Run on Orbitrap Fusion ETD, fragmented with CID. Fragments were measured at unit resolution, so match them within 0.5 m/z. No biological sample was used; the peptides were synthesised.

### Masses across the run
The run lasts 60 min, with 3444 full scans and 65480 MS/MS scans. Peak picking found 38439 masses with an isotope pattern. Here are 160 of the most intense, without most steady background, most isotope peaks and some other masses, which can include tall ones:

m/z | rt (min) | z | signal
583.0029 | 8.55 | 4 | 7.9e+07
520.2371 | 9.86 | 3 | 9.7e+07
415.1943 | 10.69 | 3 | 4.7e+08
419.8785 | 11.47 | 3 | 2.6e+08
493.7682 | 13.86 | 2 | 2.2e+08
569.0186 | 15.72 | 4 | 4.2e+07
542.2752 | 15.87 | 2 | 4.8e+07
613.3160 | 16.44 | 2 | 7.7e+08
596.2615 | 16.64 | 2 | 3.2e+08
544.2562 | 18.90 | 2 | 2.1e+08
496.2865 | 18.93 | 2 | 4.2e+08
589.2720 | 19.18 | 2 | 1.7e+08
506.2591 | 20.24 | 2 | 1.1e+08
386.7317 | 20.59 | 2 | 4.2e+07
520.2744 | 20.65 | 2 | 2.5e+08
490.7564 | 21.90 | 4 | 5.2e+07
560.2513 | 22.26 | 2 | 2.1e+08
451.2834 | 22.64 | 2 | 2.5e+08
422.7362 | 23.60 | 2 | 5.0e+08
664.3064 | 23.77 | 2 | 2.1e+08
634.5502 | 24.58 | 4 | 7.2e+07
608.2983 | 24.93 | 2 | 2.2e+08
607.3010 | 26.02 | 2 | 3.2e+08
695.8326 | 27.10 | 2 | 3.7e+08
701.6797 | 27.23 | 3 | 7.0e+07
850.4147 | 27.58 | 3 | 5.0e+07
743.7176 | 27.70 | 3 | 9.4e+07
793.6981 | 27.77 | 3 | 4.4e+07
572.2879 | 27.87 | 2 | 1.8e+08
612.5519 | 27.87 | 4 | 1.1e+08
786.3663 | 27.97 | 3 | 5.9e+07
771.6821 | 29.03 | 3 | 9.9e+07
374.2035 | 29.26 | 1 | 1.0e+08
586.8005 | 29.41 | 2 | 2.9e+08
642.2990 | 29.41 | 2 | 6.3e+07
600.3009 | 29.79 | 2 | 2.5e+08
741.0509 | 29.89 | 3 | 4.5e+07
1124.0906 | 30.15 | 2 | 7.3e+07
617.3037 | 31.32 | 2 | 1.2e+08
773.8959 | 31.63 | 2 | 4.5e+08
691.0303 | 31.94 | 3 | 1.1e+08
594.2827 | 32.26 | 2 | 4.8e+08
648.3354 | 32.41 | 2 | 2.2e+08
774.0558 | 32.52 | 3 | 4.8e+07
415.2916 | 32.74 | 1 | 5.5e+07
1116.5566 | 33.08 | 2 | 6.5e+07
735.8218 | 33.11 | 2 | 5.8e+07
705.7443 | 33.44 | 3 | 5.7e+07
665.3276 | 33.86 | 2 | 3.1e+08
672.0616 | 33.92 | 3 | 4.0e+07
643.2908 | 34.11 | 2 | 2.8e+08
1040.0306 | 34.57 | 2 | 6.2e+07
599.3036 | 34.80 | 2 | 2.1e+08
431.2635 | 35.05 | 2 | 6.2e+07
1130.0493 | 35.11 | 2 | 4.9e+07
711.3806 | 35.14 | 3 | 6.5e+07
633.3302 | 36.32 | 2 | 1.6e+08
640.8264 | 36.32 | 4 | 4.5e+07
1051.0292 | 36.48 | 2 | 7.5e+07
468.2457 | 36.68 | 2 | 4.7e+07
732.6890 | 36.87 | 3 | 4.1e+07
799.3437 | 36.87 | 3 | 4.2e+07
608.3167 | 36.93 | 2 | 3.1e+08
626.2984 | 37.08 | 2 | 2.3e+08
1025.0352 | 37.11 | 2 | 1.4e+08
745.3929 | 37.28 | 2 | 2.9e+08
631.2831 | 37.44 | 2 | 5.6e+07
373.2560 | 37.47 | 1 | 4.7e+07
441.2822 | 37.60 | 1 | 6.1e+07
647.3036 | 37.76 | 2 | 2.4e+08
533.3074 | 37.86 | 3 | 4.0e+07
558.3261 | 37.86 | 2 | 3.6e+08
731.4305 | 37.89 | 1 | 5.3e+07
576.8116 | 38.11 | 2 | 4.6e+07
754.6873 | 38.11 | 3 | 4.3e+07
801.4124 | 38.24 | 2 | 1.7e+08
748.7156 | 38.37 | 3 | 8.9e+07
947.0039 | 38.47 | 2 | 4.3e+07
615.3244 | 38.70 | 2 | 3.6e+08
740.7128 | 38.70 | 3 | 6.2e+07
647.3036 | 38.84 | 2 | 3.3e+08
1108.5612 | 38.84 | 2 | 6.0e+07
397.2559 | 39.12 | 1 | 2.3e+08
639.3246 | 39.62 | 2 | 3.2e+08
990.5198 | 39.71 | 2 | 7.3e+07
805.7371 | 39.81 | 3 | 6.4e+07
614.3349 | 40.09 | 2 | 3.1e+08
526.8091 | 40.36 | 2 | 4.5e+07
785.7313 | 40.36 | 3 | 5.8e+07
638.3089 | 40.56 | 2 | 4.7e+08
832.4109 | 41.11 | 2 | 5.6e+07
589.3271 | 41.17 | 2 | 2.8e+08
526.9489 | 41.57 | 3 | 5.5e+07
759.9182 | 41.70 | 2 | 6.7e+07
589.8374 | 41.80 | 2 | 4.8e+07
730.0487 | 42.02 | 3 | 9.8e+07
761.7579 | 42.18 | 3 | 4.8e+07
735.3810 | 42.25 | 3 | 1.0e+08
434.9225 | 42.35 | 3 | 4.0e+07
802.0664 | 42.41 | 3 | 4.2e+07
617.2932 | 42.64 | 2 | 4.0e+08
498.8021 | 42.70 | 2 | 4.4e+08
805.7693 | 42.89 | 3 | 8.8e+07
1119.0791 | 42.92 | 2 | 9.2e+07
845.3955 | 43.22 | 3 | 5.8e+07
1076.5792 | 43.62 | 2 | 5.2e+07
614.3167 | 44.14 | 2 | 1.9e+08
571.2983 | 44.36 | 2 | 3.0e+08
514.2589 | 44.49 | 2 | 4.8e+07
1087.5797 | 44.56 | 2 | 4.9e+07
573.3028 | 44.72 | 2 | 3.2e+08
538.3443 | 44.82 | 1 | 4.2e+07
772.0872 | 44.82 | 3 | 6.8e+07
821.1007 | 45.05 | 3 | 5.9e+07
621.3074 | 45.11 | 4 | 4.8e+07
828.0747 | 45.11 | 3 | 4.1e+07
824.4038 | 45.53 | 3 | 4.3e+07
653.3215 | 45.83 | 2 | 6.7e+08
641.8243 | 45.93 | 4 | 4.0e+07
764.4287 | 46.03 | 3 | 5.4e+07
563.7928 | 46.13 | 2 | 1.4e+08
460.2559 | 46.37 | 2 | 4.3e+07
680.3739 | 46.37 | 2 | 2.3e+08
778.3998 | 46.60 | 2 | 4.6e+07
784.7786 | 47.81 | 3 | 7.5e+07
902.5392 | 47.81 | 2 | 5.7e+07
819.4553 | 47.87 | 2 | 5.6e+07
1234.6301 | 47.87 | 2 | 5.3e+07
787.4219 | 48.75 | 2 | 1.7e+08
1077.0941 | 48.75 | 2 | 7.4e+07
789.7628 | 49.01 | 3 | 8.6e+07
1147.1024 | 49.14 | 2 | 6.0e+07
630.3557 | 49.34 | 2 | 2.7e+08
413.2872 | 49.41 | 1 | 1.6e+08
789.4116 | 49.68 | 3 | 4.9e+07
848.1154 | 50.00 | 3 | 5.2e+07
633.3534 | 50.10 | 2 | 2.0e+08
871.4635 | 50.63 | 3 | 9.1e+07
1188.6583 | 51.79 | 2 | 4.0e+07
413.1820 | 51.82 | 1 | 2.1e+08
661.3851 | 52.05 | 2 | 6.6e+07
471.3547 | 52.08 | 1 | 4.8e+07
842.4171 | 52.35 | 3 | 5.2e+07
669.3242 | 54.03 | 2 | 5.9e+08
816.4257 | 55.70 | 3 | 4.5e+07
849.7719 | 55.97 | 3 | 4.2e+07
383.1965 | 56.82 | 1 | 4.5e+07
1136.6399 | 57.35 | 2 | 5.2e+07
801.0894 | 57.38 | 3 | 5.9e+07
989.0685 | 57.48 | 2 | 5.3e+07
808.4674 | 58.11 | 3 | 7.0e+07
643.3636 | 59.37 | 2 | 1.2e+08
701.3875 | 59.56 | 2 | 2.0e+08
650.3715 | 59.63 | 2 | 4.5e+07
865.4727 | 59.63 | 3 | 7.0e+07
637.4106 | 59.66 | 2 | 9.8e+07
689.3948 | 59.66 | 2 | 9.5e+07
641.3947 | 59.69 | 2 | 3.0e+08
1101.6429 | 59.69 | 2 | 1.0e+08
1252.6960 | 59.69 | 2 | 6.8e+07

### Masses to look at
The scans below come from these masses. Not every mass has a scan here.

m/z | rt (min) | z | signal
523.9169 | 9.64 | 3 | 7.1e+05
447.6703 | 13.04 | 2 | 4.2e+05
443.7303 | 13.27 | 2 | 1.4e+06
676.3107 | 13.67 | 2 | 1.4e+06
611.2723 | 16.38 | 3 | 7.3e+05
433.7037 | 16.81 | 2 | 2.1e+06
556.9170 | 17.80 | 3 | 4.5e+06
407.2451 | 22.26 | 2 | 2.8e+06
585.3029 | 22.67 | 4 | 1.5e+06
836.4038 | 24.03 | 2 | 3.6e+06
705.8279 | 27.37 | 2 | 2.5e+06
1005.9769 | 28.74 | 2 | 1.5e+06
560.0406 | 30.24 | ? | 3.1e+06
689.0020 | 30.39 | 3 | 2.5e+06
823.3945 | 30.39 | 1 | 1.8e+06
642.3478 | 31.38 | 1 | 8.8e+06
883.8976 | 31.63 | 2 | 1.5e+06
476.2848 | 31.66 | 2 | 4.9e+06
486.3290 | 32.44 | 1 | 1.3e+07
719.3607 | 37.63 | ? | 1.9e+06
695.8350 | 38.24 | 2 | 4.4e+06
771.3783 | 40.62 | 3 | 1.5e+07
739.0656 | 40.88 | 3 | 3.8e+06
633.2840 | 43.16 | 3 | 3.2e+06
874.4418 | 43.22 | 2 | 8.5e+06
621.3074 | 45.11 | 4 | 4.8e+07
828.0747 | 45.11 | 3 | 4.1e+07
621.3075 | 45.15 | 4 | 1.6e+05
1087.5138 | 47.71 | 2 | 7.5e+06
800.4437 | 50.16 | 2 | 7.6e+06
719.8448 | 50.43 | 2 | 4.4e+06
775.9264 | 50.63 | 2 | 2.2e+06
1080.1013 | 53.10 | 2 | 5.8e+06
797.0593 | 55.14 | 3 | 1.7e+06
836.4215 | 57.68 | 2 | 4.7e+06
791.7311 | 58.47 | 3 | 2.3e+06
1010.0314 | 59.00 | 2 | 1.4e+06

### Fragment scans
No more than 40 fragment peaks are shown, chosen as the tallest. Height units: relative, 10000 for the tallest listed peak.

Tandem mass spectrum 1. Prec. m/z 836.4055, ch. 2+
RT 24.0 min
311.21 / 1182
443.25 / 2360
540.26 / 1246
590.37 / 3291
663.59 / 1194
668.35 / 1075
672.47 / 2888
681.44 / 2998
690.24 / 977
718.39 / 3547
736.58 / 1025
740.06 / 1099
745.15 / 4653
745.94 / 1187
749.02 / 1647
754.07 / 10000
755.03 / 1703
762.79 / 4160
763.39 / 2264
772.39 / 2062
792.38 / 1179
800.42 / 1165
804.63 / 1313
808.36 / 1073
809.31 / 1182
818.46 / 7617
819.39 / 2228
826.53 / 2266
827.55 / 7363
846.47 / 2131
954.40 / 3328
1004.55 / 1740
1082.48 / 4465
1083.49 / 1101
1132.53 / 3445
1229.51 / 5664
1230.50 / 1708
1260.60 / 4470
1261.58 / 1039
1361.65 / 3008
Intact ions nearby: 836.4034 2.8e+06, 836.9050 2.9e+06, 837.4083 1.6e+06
Fragment matches: 311.21 y2 | 540.26 y4 | 668.35 y5 | 826.53 y7 | 954.40 y8 | 1082.48 y9 | 1229.51 y10 | 443.25 b4 | 590.37 b5 | 718.39 b6 | 846.47 b7 | 1004.55 b9 | 1132.53 b10 | 1260.60 b11 | 1361.65 b12 | 681.44 b12++ | 762.79 b13++ | 808.36 y7-H2O | 809.31 y7-NH3 | 827.55 prec-H2O++ | 1083.49 y9 M+1 | 1230.50 y10 M+1 | 1261.58 b11 M+1
Candidates, best first:
* KNTVFQQGTQQTYE 99%

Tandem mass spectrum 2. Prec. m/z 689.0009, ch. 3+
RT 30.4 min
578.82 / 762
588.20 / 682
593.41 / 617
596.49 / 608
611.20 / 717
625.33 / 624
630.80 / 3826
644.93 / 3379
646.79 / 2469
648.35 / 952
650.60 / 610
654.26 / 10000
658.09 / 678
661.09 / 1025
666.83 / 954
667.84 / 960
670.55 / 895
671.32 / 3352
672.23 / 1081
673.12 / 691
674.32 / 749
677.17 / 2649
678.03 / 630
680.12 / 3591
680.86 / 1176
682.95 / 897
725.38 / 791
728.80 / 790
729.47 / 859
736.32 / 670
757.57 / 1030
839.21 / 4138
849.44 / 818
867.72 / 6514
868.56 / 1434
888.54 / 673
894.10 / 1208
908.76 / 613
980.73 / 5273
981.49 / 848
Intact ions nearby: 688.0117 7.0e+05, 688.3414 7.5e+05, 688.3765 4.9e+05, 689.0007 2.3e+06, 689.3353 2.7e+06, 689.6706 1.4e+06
Fragment matches: 593.41 y11++ | 894.10 y16++ | 728.80 b12++ | 757.57 b13++ | 839.21 b14++ | 867.72 b15++ | 980.73 b17++ | 654.26 b17+++
Candidates, best first:
* DYDVHHLHRGLLGYGPES 90%

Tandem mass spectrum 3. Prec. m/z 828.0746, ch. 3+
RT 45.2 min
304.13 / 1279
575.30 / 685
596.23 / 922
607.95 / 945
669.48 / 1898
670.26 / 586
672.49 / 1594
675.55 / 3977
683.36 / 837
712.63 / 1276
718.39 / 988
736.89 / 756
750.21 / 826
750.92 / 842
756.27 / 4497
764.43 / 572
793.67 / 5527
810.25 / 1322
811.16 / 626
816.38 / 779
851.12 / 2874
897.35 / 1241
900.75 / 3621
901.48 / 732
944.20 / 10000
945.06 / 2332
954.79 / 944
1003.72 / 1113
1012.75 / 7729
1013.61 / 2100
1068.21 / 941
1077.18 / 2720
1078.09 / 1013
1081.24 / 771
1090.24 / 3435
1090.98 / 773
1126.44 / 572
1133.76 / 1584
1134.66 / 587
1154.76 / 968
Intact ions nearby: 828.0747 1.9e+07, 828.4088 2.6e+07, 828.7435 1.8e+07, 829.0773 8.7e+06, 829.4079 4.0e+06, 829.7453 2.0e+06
Fragment matches: 304.13 y2 | 575.30 y5 | 607.95 y11++ | 672.49 y12++ | 736.89 y13++ | 793.67 y14++ | 851.12 y15++ | 900.75 y16++ | 944.20 y17++ | 1012.75 y18++ | 675.55 y18+++ | 1077.18 y19++ | 1133.76 y20++ | 756.27 y20+++ | 596.23 b5 | 683.36 b6 | 897.35 b8 | 954.79 b17++ | 1090.24 b20++ | 1154.76 b21++ | 1126.44 y10-NH3 | 1003.72 y18-H2O++ | 1068.21 y19-H2O++ | 764.43 b7-H2O | 1081.24 b20-H2O++
Candidates, best first:
* SELEHSVDLEEALGRLEAAEER 99%

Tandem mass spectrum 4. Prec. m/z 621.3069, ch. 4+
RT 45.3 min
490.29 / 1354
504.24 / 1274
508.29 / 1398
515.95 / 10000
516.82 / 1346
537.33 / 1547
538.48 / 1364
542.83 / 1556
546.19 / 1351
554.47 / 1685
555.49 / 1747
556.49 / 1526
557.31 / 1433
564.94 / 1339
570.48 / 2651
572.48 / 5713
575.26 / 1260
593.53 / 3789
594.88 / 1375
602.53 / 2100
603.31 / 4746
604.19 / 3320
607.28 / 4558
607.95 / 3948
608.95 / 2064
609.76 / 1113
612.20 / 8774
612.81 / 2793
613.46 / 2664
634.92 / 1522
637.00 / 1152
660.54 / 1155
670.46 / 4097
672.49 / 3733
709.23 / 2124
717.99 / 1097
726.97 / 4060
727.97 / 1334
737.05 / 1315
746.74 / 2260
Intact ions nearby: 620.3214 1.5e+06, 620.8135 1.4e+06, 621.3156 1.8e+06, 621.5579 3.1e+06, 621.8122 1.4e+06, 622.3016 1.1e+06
Same neutral mass as scan 3, at another charge and at about the same time. Recurring here: that scan's y5, y11++, y12++ and y13++.
Fragment matches: 504.24 y4 | 575.26 y5 | 607.95 y11++ | 672.49 y12++ | 737.05 y13++ | 634.92 b11++ | 670.46 b12++ | 726.97 b13++
Candidates, best first:
* SELEHSVDLEEALGRLEAAEER 90%

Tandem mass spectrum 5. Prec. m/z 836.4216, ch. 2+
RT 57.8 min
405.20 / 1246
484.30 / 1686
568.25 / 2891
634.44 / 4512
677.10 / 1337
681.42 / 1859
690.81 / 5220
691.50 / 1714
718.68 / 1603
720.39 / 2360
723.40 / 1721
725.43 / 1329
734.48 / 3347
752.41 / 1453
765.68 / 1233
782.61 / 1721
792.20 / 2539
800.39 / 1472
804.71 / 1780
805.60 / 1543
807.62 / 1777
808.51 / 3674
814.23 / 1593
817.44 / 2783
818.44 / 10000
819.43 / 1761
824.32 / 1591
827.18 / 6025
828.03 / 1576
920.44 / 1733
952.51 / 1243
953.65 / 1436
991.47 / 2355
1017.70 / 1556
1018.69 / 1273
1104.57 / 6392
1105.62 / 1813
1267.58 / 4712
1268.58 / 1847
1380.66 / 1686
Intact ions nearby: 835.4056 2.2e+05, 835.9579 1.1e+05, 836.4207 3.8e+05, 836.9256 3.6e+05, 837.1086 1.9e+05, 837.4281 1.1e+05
Fragment matches: 405.20 y4 | 568.25 y5 | 681.42 y6 | 752.41 y7 | 952.51 y9 | 720.39 b6 | 920.44 b8 | 991.47 b9 | 1104.57 b10 | 1267.58 b11 | 634.44 b11++ | 1380.66 b12 | 690.81 b12++ | 734.48 b13++ | 827.18 prec-H2O++ | 1105.62 b10 M+1 | 1268.58 b11 M+1
Candidates, best first:
* HWEGPISLALYLSDA 99%

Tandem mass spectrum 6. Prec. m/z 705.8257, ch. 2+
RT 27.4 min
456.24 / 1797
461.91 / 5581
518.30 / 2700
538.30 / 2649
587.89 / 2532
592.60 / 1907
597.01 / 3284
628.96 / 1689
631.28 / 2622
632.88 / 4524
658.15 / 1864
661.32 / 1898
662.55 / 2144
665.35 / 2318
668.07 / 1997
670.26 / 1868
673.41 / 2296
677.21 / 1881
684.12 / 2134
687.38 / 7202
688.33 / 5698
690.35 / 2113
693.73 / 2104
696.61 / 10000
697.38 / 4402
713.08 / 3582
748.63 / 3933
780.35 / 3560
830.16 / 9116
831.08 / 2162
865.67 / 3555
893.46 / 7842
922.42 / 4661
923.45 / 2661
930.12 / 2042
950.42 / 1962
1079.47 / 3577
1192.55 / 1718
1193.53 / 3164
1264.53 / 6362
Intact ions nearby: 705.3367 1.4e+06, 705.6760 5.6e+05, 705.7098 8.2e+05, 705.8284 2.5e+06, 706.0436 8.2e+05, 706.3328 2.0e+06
Fragment matches: 518.30 y5 | 631.28 y6 | 665.35 b6 | 780.35 b7 | 893.46 b8 | 950.42 b9 | 1079.47 b10 | 1193.53 b11 | 1264.53 b12 | 632.88 b12++ | 696.61 prec-H2O++
Candidates, best first:
* VHAEDLDLGENAQ 99%

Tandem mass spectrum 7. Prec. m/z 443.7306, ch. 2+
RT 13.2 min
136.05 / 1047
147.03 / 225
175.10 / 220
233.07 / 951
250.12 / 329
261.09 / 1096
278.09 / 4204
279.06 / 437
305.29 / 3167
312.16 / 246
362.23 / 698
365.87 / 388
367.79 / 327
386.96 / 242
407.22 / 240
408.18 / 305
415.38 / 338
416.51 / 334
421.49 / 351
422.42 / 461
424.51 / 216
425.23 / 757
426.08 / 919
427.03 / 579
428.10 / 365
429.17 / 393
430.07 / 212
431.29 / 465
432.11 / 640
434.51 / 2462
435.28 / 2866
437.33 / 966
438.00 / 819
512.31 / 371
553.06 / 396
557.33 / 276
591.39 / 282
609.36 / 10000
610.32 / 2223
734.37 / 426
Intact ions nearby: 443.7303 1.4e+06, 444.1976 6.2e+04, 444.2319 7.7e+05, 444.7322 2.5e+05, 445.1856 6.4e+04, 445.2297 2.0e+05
Fragment matches: 175.10 y1 | 312.16 y2 | 425.23 y3 | 512.31 y4 | 609.36 y5 | 305.29 y5++ | 362.23 y6++ | 278.09 b2 | 407.22 y3-H2O | 408.18 y3-NH3 | 591.39 y5-H2O | 261.09 b2-NH3 | 557.33 b5-H2O | 250.12 a2 | 434.51 prec-H2O++ | 610.32 y5 M+1
Candidates, best first:
* YNPSIHR 99%

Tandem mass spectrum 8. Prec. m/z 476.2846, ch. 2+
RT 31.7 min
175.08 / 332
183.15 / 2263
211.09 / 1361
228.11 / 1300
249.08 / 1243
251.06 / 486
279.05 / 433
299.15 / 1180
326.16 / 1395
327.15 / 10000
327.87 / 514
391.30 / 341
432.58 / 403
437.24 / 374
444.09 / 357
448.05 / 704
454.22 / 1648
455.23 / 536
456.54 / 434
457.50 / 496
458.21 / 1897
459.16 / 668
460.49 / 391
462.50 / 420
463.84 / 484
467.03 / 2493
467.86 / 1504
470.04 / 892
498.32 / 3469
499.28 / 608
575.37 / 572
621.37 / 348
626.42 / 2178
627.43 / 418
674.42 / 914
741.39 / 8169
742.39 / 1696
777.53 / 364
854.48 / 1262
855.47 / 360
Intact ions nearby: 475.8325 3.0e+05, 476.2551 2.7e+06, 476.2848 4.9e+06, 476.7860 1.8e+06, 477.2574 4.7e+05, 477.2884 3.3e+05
Fragment matches: 175.08 y1 | 498.32 y4 | 626.42 y5 | 741.39 y6 | 854.48 y7 | 211.09 b2 | 326.16 b3 | 454.22 b4 | 777.53 b7 | 437.24 b4-NH3 | 183.15 a2 | 467.03 prec-H2O++ | 455.23 b4 M+1 | 499.28 y4 M+1 | 627.43 y5 M+1 | 742.39 y6 M+1 | 855.47 y7 M+1
Candidates, best first:
* PLDQPLLR 99%

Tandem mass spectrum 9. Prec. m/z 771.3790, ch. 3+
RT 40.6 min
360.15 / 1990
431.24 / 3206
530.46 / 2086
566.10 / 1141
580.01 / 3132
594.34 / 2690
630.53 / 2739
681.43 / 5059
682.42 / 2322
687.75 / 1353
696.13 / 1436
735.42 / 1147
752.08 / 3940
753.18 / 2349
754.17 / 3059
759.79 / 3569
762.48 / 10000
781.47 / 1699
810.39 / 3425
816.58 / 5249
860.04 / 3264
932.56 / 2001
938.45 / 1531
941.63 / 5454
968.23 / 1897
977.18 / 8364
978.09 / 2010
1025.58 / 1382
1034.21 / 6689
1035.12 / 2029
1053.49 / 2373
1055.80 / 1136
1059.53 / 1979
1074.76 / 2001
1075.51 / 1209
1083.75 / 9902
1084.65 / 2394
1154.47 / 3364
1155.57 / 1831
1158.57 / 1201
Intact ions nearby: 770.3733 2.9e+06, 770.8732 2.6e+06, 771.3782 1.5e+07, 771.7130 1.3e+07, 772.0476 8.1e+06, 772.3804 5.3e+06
Fragment matches: 360.15 y3 | 431.24 y4 | 594.34 y5 | 681.43 y6 | 810.39 y7 | 938.45 y8 | 1053.49 y9 | 1154.47 y10 | 781.47 b8 | 1059.53 b10 | 530.46 b10++ | 1158.57 b11 | 580.01 b11++ | 630.53 b12++ | 687.75 b13++ | 752.08 b14++ | 816.58 b15++ | 860.04 b16++ | 941.63 b17++ | 977.18 b18++ | 1034.21 b19++ | 1083.75 b20++ | 932.56 b17-H2O++ | 1155.57 y10 M+1
Candidates, best first:
* GAHGFLVVYDVTDQESYANVK 99%

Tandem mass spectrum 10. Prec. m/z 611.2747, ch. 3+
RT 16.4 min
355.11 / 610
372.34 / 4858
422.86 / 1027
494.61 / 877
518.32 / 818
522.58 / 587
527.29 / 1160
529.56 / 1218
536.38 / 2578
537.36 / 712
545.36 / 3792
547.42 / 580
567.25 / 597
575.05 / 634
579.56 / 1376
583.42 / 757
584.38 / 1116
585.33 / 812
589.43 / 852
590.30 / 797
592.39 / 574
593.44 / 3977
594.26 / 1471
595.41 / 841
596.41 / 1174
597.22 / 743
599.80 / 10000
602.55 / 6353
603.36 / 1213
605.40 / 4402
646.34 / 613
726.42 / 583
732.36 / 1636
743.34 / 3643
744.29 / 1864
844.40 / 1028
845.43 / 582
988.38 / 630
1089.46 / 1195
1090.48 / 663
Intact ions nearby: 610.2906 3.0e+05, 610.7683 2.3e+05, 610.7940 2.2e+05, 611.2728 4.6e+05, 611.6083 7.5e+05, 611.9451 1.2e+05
Fragment matches: 518.32 y5 | 646.34 y6 | 743.34 y7 | 372.34 y7++ | 844.40 y8 | 422.86 y8++ | 988.38 b8 | 494.61 b8++ | 1089.46 b9 | 545.36 b9++ | 593.44 b10++ | 726.42 y7-NH3 | 536.38 b9-H2O++ | 605.40 prec-H2O+++ | 744.29 y7 M+1 | 845.43 y8 M+1 | 1090.48 b9 M+1
Candidates, best first:
* IDDHTDYQTPQGENAK 90%

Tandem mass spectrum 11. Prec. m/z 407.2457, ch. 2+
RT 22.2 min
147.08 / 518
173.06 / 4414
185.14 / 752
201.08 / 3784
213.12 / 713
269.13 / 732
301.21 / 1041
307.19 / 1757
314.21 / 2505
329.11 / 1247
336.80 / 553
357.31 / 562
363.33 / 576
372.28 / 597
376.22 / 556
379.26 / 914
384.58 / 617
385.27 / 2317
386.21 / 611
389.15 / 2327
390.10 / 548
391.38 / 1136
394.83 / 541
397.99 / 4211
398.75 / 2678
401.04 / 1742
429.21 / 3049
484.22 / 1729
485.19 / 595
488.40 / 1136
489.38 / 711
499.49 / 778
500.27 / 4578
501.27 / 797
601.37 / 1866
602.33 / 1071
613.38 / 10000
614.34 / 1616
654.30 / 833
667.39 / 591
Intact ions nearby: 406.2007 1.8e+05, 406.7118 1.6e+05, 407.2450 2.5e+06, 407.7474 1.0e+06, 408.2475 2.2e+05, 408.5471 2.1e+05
Fragment matches: 147.08 y1 | 372.28 y3 | 429.21 y4 | 500.27 y5 | 613.38 y6 | 307.19 y6++ | 201.08 b2 | 314.21 b3 | 385.27 b4 | 667.39 b7 | 173.06 a2 | 357.31 a4 | 397.99 prec-H2O++ | 386.21 b4 M+1 | 501.27 y5 M+1 | 614.34 y6 M+1
Candidates, best first:
* SLLAGPQK 99%

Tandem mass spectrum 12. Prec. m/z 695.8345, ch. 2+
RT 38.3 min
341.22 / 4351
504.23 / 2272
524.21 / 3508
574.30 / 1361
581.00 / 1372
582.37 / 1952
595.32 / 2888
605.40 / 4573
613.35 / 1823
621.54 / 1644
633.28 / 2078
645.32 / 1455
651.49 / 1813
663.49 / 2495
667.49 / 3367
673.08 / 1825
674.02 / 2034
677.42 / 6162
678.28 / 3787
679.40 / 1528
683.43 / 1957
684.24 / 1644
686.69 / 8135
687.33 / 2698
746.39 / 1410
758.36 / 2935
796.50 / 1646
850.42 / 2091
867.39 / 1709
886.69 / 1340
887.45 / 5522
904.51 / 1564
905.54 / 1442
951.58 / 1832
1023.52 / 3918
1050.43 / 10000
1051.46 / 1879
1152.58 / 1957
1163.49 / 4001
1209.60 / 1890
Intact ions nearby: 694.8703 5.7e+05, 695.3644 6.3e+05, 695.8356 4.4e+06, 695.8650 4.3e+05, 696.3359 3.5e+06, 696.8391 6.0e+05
Fragment matches: 524.21 y4 | 595.32 y5 | 758.36 y6 | 887.45 y7 | 1050.43 y8 | 1163.49 y9 | 582.37 y9++ | 341.22 b3 | 504.23 b4 | 633.28 b5 | 796.50 b6 | 867.39 b7 | 1023.52 b8 | 1152.58 b9 | 1209.60 b10 | 605.40 b10++ | 850.42 b7-NH3 | 686.69 prec-H2O++ | 1051.46 y8 M+1
Candidates, best first:
* NLLYEYAREGY 99%

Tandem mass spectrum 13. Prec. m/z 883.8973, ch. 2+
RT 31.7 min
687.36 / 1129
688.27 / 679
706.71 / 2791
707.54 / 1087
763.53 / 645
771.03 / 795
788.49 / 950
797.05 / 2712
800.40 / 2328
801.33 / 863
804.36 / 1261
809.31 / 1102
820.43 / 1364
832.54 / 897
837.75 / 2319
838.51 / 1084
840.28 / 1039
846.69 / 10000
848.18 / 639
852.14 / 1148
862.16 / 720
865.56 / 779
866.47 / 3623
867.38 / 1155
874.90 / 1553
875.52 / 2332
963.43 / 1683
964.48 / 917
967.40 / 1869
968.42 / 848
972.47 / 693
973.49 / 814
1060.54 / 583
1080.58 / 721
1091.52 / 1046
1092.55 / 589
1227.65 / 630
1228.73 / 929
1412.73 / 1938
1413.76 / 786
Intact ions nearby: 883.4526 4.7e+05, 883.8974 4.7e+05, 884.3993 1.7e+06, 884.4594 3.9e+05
Fragment matches: 804.36 y7 | 967.40 y8 | 1080.58 y9 | 687.36 b6 | 800.40 b7 | 963.43 b8 | 1091.52 b9 | 797.05 b13++ | 846.69 b14++ | 874.90 prec-H2O++ | 801.33 b7 M+1 | 964.48 b8 M+1 | 968.42 y8 M+1 | 1092.55 b9 M+1
Candidates, best first:
* HIDSAYLYQNEEEVG 90%

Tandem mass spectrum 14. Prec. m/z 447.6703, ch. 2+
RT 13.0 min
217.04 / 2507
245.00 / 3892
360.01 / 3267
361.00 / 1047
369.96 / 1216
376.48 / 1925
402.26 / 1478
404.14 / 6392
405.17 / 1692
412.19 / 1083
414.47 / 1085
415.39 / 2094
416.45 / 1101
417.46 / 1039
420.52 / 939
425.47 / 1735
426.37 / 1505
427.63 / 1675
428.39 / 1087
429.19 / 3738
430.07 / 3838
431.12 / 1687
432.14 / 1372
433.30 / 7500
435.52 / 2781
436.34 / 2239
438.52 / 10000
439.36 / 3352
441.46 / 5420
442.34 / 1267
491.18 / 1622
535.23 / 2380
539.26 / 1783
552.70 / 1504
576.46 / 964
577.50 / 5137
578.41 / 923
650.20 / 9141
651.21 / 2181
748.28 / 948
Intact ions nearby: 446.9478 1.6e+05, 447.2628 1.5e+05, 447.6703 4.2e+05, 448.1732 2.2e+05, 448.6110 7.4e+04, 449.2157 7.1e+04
Fragment matches: 404.14 y3 | 535.23 y4 | 650.20 y5 | 245.00 b2 | 360.01 b3 | 491.18 b4 | 748.28 b6 | 217.04 a2 | 438.52 prec-H2O++ | 361.00 b3 M+1 | 405.17 y3 M+1 | 651.21 y5 M+1
Candidates, best first:
* DEDMPC[+57.0215]K 98%

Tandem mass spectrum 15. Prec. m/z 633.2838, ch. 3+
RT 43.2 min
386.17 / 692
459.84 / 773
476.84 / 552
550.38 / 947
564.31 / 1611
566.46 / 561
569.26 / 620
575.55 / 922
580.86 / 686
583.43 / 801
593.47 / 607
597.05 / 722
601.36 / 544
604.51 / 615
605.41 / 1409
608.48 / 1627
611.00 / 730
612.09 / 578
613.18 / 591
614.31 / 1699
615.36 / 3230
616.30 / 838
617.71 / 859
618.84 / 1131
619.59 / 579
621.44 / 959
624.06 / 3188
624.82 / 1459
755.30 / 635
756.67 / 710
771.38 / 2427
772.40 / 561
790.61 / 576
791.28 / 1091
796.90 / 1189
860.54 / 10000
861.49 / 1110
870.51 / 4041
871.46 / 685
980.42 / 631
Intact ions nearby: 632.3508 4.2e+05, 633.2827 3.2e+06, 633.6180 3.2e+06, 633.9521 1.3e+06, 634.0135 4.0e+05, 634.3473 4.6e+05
Fragment matches: 771.38 y6 | 386.17 y6++ | 459.84 y7++ | 796.90 y13++ | 870.51 y14++ | 980.42 b9 | 564.31 b10++ | 755.30 b13++ | 860.54 b15++ | 772.40 y6 M+1
Candidates, best first:
* SAFDMSHGFFPREPIC[+57.0215] 90%

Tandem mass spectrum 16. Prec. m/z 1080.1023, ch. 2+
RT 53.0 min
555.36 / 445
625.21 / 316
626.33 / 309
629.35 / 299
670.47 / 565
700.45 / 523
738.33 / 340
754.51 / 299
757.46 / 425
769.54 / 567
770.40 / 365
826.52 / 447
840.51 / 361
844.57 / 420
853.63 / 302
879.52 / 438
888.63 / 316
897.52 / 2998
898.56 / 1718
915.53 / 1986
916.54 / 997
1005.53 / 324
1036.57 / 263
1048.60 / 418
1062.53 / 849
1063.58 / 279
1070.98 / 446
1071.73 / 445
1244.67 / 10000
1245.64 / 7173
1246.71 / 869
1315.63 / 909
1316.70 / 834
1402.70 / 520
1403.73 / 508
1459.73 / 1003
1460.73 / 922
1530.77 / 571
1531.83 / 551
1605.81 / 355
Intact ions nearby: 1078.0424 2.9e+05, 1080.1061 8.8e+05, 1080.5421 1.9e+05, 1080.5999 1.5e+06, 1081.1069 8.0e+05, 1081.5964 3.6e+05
Fragment matches: 625.21 y5 | 738.33 y6 | 1244.67 y11 | 1315.63 y12 | 1402.70 y13 | 1459.73 y14 | 1530.77 y15 | 629.35 b6 | 700.45 b7 | 757.46 b8 | 844.57 b9 | 915.53 b10 | 1605.81 b17 | 826.52 b9-H2O | 897.52 b10-H2O | 898.56 b10-H2O M+1 | 916.54 b10 M+1 | 1245.64 y11 M+1 | 1316.70 y12 M+1 | 1460.73 y14 M+1 | 1531.83 y15 M+1
Candidates, best first:
* VFLLGVAGSAPPAQLLAYESR 90%

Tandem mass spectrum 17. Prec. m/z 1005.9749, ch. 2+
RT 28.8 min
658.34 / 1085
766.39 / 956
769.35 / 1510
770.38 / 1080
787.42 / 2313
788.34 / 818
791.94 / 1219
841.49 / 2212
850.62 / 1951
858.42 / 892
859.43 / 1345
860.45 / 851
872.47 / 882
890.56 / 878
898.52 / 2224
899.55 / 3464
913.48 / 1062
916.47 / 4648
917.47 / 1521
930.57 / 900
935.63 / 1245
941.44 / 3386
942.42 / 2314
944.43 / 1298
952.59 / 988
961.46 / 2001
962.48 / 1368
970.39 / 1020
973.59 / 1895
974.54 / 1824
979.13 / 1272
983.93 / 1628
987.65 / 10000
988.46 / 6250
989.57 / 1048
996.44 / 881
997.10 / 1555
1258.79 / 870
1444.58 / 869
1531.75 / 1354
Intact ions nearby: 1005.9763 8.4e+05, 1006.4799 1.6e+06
Fragment matches: 941.44 y10 | 1258.79 b12 | 1444.58 b14 | 1531.75 b15 | 997.10 prec-H2O++ | 942.42 y10 M+1
Candidates, best first:
* GEIANQLEKSTSDASSVSTS 85%
* something unlisted 15%

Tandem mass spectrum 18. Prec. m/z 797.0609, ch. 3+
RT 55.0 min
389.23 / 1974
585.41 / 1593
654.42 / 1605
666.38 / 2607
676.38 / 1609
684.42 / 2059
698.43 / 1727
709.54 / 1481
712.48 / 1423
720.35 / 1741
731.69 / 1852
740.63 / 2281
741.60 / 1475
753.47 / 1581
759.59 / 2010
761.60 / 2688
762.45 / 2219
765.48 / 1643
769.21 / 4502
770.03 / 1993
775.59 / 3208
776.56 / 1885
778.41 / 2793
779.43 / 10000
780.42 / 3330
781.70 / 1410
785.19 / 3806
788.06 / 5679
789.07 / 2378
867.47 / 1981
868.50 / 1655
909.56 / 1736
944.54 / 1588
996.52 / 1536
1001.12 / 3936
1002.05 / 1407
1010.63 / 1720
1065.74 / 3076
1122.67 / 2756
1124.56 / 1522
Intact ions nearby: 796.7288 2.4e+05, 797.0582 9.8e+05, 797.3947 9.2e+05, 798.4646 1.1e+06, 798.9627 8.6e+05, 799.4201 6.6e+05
Fragment matches: 389.23 y3 | 720.35 y6 | 867.47 y7 | 996.52 y8 | 1124.56 y9 | 759.59 y19+++ | 944.54 b16++ | 1001.12 b17++ | 1065.74 b18++ | 654.42 b6-H2O
Candidates, best first:
* LEEKTAAYDIMQEFM[+15.9949]ALELK 90%

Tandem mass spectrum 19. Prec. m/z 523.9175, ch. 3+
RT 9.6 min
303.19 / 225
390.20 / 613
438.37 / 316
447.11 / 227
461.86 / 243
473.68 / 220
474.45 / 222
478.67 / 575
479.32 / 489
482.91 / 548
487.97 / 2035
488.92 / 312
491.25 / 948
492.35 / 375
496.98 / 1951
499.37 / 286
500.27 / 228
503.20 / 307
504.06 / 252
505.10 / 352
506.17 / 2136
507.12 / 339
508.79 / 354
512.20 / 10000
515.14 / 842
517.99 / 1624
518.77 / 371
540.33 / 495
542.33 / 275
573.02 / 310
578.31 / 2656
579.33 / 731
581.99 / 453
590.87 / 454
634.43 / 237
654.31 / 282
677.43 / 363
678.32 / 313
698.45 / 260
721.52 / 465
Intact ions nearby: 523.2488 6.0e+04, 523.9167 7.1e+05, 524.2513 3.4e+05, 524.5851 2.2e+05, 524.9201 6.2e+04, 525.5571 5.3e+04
Fragment matches: 303.19 y2 | 390.20 y3 | 491.25 y4 | 578.31 y5 | 677.43 y6 | 496.98 b10++ | 515.14 b5-H2O | 487.97 b10-H2O++ | 517.99 prec-H2O+++ | 492.35 y4 M+1 | 579.33 y5 M+1
Candidates, best first:
* EKSTSDASSVSTSQR 99%

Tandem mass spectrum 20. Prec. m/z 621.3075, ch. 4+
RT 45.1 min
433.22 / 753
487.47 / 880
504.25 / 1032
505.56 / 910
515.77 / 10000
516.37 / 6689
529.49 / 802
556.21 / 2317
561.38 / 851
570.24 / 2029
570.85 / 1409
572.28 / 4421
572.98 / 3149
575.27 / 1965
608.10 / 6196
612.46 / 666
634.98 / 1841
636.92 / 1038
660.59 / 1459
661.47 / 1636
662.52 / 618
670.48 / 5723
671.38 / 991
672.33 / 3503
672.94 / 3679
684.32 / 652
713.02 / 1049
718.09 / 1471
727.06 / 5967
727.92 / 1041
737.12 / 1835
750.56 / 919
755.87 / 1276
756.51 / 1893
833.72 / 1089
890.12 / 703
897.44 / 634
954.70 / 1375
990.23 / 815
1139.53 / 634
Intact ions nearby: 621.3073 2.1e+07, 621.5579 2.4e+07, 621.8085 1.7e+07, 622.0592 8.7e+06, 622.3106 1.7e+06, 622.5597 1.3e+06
Same neutral mass as scan 3, at another charge and at about the same time. The peaks in common include scan 3's b8, b17++, y5, y11++, y12++ and y13++.
Fragment matches: 433.22 y3 | 504.25 y4 | 575.27 y5 | 487.47 y8++ | 515.77 y9++ | 572.28 y10++ | 608.10 y11++ | 672.33 y12++ | 737.12 y13++ | 529.49 y14+++ | 897.44 b8 | 1139.53 b10 | 570.24 b10++ | 634.98 b11++ | 670.48 b12++ | 727.06 b13++ | 833.72 b15++ | 556.21 b15+++ | 890.12 b16++ | 954.70 b17++ | 636.92 b17+++ | 990.23 b18++ | 660.59 b18+++ | 684.32 b19+++ | 661.47 b12-H2O++ | 718.09 b13-H2O++
Candidates, best first:
* SELEHSVDLEEALGRLEAAEER 99%

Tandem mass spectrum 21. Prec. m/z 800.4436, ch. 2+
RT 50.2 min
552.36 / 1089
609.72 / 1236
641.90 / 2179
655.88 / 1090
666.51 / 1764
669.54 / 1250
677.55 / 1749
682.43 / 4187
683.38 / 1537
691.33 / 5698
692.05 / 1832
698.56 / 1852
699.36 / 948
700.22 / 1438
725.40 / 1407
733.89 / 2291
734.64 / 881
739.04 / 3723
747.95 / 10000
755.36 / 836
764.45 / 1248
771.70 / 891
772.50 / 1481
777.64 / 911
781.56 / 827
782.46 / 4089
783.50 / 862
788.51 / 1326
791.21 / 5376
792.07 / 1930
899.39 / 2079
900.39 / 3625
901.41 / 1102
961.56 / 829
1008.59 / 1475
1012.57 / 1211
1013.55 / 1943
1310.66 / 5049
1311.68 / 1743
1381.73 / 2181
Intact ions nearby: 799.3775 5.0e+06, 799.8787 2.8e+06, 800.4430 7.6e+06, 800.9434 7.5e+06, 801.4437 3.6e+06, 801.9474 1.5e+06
Fragment matches: 1008.59 y9 | 961.56 b8 | 1310.66 b11 | 655.88 b11++ | 1381.73 b12 | 691.33 b12++ | 747.95 b13++ | 791.21 prec-H2O++ | 1311.68 b11 M+1
Candidates, best first:
* YDISIQQLHLVALS 85%
* something unlisted 15%

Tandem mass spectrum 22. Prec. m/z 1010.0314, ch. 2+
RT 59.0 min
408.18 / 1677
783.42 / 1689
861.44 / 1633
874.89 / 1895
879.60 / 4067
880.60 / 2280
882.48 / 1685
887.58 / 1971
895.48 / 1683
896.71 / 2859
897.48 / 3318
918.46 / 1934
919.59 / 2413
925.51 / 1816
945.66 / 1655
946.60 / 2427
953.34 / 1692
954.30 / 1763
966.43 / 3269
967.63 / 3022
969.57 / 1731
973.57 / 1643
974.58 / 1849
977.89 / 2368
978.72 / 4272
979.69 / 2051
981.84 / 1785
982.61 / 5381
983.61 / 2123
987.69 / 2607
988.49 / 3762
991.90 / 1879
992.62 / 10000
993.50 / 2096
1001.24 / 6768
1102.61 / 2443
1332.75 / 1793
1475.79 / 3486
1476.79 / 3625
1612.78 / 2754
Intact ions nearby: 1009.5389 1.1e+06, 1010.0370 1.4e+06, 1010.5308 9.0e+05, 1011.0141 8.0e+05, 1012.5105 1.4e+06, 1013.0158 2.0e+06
Fragment matches: none made
Candidates, best first: not identified

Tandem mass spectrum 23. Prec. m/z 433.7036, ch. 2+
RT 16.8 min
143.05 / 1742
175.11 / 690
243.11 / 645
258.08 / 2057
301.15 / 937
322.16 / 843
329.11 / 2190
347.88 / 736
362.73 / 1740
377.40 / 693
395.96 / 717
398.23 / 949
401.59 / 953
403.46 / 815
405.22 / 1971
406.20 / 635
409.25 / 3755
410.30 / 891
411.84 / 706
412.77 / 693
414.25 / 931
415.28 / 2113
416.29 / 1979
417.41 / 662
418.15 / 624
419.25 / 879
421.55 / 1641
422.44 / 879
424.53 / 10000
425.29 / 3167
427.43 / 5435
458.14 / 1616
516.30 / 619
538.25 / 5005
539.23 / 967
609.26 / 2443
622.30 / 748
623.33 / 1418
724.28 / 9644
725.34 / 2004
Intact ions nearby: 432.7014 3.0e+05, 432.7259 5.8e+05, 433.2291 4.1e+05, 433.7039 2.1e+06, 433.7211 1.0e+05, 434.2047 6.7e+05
Fragment matches: 175.11 y1 | 322.16 y2 | 409.25 y3 | 538.25 y4 | 609.26 y5 | 724.28 y6 | 362.73 y6++ | 398.23 y7++ | 143.05 b2 | 258.08 b3 | 329.11 b4 | 458.14 b5 | 301.15 a4 | 424.53 prec-H2O++ | 410.30 y3 M+1 | 539.23 y4 M+1 | 725.34 y6 M+1
Candidates, best first:
* AADAESFR 99%

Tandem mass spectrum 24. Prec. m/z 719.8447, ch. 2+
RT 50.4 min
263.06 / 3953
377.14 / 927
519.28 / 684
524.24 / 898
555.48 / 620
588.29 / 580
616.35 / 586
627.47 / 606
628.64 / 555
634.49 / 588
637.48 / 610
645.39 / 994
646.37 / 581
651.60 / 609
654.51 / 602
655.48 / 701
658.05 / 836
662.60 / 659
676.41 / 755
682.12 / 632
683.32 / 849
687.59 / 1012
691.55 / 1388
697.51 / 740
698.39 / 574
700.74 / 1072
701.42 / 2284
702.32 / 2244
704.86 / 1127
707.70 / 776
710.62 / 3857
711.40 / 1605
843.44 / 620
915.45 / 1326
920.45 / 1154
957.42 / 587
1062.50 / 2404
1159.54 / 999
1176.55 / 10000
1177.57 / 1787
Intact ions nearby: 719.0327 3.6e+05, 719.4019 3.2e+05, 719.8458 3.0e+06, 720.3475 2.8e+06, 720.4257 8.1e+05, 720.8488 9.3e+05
Fragment matches: 263.06 y2 | 377.14 y3 | 524.24 y4 | 654.51 y11++ | 915.45 b8 | 1062.50 b9 | 1176.55 b10 | 637.48 b11++ | 645.39 y11-H2O++ | 1159.54 b10-NH3 | 710.62 prec-H2O++ | 1177.57 b10 M+1
Candidates, best first:
* MLSLFHSVFNPM[+15.9949] 99%

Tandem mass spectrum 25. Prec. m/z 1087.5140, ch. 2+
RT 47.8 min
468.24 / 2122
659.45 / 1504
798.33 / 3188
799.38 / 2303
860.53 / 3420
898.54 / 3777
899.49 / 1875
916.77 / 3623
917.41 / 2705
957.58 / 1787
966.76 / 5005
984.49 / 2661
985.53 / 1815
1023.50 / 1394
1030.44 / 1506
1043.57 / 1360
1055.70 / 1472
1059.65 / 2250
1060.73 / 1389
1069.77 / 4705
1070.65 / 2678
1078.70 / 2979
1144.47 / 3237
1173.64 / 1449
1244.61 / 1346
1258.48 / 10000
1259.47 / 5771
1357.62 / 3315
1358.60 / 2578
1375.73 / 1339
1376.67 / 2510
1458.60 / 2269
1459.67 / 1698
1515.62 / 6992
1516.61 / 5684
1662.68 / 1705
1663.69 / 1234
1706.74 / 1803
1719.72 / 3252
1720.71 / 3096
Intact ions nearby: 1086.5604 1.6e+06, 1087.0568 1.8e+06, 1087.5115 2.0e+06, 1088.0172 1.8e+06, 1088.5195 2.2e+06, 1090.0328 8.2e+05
Fragment matches: 468.24 y4 | 798.33 y7 | 984.49 y9 | 1144.47 y10 | 1258.48 y11 | 1357.62 y12 | 1458.60 y13 | 1515.62 y14 | 1662.68 y15 | 1719.72 y16 | 860.53 y16++ | 916.77 y17++ | 966.76 y18++ | 659.45 b6 | 1030.44 b10 | 1376.67 b13 | 1706.74 b16 | 957.58 y18-H2O++ | 898.54 b9-H2O | 1173.64 b11-NH3 | 1078.70 prec-H2O++ | 899.49 b9-H2O M+1 | 985.53 y9 M+1 | 1259.47 y11 M+1 | 1459.67 y13 M+1 | 1516.61 y14 M+1 | 1663.69 y15 M+1 | 1720.71 y16 M+1
Candidates, best first:
* IEVLGFGTVNC[+57.0215]GEC[+57.0215]GLSFSK 99%

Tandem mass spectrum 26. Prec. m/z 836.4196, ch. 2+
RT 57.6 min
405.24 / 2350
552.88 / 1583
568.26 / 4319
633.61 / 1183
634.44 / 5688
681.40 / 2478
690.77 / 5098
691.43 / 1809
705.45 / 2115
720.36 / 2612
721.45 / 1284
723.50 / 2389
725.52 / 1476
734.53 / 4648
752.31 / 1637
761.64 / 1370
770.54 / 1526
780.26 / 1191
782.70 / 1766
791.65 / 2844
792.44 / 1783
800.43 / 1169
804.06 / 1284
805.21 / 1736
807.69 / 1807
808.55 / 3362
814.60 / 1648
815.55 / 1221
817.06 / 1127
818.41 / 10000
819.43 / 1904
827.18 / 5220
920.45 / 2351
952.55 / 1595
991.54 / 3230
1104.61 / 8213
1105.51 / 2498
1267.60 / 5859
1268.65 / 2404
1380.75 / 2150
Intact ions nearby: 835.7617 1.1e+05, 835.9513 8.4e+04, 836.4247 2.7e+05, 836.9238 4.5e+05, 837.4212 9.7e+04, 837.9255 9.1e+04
The same precursor as scan 5 and at about the same time. The peaks in common include that scan's b11++, b12, b13++, y4, y5, y6, y7 and y9.
Fragment matches: 405.24 y4 | 568.26 y5 | 681.40 y6 | 752.31 y7 | 952.55 y9 | 720.36 b6 | 920.45 b8 | 991.54 b9 | 1104.61 b10 | 552.88 b10++ | 1267.60 b11 | 634.44 b11++ | 1380.75 b12 | 734.53 b13++ | 827.18 prec-H2O++ | 721.45 b6 M+1 | 1105.51 b10 M+1 | 1268.65 b11 M+1
Candidates, best first:
* HWEGPISLALYLSDA 99%

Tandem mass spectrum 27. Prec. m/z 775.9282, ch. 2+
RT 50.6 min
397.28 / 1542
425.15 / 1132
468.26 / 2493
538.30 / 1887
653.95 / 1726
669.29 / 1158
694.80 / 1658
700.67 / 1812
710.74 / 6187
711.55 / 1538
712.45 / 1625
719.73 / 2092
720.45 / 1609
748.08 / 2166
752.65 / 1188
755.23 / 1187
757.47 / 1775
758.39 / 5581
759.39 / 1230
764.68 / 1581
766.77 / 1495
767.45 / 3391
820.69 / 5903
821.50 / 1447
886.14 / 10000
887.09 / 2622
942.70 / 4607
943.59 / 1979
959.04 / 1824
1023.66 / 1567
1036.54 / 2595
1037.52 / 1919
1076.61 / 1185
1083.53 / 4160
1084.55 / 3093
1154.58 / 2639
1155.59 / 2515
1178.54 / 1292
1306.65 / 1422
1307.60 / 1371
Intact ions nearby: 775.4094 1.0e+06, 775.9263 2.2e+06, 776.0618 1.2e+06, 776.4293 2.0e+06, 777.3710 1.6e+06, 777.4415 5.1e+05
Fragment matches: 1083.53 y11 | 1154.58 y12 | 397.28 b4 | 468.26 b5 | 1036.54 b11 | 1178.54 b13 | 1306.65 b14 | 766.77 prec-H2O++ | 1037.52 b11 M+1 | 1084.55 y11 M+1 | 1307.60 b14 M+1
Candidates, best first:
* ISPVAPDADAVAAQIL 90%

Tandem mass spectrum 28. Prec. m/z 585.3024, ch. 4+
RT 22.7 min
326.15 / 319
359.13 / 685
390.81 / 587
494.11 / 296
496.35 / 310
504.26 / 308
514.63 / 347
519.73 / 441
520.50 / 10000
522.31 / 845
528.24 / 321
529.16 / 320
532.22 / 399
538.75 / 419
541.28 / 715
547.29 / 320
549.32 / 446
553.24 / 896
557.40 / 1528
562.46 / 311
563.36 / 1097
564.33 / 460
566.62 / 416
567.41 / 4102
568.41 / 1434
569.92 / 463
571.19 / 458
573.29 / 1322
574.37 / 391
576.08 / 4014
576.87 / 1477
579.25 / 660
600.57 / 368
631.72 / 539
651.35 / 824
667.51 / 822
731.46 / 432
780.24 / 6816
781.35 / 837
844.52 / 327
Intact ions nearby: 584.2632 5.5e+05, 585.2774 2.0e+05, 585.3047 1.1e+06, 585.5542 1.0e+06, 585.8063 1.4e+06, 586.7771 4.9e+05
Fragment matches: 667.51 y11++ | 731.46 y12++ | 520.50 y13+++ | 844.52 y14++ | 563.36 y14+++ | 522.31 b5 | 538.75 b10++ | 504.26 b5-H2O | 651.35 b6 or b12++ | 780.24 y13++ or b7
Candidates, best first:
* HAVTIEEPQAQPQVSQTRYR 90%

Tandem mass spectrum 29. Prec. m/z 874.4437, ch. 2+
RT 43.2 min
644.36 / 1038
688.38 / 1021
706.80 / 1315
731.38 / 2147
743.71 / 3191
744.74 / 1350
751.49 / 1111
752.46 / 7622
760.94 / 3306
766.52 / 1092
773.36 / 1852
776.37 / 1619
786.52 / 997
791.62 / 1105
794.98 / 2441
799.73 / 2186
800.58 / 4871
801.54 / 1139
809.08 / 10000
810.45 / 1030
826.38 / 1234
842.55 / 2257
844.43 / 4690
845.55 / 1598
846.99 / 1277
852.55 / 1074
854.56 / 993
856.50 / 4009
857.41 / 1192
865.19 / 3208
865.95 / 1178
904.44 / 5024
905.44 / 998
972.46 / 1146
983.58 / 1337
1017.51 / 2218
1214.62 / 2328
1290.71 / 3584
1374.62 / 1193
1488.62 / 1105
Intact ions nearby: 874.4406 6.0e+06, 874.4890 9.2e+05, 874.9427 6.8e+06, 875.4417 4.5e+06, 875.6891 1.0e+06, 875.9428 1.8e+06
Fragment matches: 776.37 y6 | 904.44 y7 | 1017.51 y8 | 1290.71 y10 | 766.52 y12++ | 731.38 b6 | 844.43 b7 | 972.46 b8 | 1214.62 b10 | 1374.62 b11 | 752.46 b12++ | 809.08 b13++ | 644.36 y5-H2O | 826.38 b7-H2O | 865.19 prec-H2O++ | 845.55 b7 M+1 | 905.44 y7 M+1
Candidates, best first:
* SEIQC[+57.0215]IIKNQC[+57.0215]ELL 99%

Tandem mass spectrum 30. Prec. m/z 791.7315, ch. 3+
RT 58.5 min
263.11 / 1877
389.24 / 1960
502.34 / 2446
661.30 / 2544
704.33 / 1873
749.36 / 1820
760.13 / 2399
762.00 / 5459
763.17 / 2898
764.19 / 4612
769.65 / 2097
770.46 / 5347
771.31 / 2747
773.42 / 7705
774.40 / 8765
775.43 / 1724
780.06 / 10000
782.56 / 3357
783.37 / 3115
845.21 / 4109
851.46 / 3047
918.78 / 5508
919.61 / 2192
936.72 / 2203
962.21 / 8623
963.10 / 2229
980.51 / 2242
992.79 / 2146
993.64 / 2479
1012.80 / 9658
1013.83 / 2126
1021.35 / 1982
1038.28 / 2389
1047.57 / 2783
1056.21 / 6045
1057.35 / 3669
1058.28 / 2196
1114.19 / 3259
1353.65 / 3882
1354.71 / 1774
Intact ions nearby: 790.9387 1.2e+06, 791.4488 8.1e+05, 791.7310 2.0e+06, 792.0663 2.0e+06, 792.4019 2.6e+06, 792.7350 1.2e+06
Relative to scan 18, the neutral mass is about 15.99 Da lighter. Shared peaks include that scan's y3. Moved by the same mass, divided by the ion's charge: that scan's b16++ to 936.72, y6 to 704.33, y7 to 851.46, y8 to 980.51.
Fragment matches: 389.24 y3 | 502.34 y4 | 704.33 y6 | 851.46 y7 | 980.51 y8 | 1021.35 b9 | 762.00 b13++ | 936.72 b16++ | 1114.19 b19++ | 992.79 b17++ or y17-H2O++
Candidates, best first:
* LEEKTAAYDIMQEFMALELK 90%

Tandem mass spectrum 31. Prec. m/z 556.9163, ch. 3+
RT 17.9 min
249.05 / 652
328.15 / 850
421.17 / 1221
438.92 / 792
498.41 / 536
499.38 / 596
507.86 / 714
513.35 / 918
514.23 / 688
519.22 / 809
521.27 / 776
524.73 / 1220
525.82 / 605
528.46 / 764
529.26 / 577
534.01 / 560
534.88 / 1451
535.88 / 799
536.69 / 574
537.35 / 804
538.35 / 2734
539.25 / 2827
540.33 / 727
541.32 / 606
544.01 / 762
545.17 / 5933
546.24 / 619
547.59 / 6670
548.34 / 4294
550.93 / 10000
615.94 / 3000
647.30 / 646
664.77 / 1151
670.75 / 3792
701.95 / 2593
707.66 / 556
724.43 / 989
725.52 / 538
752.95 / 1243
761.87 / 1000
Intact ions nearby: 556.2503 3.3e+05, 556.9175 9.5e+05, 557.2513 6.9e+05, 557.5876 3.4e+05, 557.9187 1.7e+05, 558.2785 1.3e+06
Fragment matches: 615.94 y11++ | 701.95 y13++ | 249.05 b2-H2O | 421.17 b4-H2O | 647.30 b6-NH3 | 724.43 b13-H2O++ | 752.95 b14-H2O++
Candidates, best first:
* EHGDPQEGLHDHLGQ 60%
* something unlisted 40%

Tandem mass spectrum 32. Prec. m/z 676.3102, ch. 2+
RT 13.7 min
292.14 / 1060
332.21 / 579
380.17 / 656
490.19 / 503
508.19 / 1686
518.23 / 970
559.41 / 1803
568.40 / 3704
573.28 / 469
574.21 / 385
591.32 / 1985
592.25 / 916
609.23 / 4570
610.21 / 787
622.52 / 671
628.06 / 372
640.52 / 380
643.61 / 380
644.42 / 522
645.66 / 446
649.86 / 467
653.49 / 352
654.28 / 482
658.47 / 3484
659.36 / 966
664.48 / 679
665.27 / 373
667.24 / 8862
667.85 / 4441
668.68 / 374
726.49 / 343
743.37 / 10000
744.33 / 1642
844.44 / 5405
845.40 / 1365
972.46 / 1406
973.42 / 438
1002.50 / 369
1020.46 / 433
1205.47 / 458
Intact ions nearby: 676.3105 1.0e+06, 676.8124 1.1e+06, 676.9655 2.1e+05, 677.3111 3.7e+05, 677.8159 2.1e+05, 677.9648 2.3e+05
Against scan 10, the neutral mass is about 480.20 Da lighter. The peaks in common include that scan's y5, y7 and y8. Shifted by that mass: that scan's b8 to 508.19 (b4 here), b9 to 609.23 (b5 here).
Fragment matches: 332.21 y3 | 518.23 y5 | 743.37 y7 | 844.44 y8 | 972.46 y9 | 568.40 y10++ | 380.17 b3 | 508.19 b4 | 609.23 b5 | 1020.46 b9 | 1205.47 b11 | 559.41 y10-H2O++ | 490.19 b4-H2O | 591.32 b5-H2O | 1002.50 b9-H2O | 667.24 prec-H2O++ | 610.21 b5 M+1 | 744.33 y7 M+1 | 845.40 y8 M+1 | 973.42 y9 M+1
Candidates, best first:
* TDYQTPQGENAK 99%

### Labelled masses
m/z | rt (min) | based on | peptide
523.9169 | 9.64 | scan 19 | EKSTSDASSVSTSQR
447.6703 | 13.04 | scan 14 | DEDMPC[+57.0215]K
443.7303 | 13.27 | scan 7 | YNPSIHR
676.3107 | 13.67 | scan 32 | TDYQTPQGENAK
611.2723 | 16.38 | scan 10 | IDDHTDYQTPQGENAK
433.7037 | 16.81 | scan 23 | AADAESFR
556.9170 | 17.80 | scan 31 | EHGDPQEGLHDHLGQ (uncertain)
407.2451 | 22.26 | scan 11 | SLLAGPQK
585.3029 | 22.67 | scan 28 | HAVTIEEPQAQPQVSQTRYR
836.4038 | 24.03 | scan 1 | KNTVFQQGTQQTYE
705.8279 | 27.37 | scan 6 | VHAEDLDLGENAQ
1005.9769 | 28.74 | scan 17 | GEIANQLEKSTSDASSVSTS
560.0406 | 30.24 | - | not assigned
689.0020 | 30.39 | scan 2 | DYDVHHLHRGLLGYGPES
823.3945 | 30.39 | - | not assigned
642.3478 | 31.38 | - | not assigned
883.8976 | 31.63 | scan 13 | HIDSAYLYQNEEEVG
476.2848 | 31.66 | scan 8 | PLDQPLLR
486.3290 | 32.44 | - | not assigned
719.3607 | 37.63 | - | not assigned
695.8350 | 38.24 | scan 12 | NLLYEYAREGY
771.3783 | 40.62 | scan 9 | GAHGFLVVYDVTDQESYANVK
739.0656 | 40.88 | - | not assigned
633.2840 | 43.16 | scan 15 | SAFDMSHGFFPREPIC[+57.0215]
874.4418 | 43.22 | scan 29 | SEIQC[+57.0215]IIKNQC[+57.0215]ELL
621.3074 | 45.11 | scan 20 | SELEHSVDLEEALGRLEAAEER
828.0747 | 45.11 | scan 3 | SELEHSVDLEEALGRLEAAEER
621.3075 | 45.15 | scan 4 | SELEHSVDLEEALGRLEAAEER
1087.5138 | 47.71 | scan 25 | IEVLGFGTVNC[+57.0215]GEC[+57.0215]GLSFSK
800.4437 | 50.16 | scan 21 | YDISIQQLHLVALS
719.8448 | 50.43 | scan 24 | MLSLFHSVFNPM[+15.9949]
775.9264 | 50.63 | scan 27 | ISPVAPDADAVAAQIL
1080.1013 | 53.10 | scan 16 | VFLLGVAGSAPPAQLLAYESR
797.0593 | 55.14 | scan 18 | LEEKTAAYDIMQEFM[+15.9949]ALELK
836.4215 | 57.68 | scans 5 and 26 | HWEGPISLALYLSDA
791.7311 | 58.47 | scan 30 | LEEKTAAYDIMQEFMALELK
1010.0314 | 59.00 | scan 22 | not assigned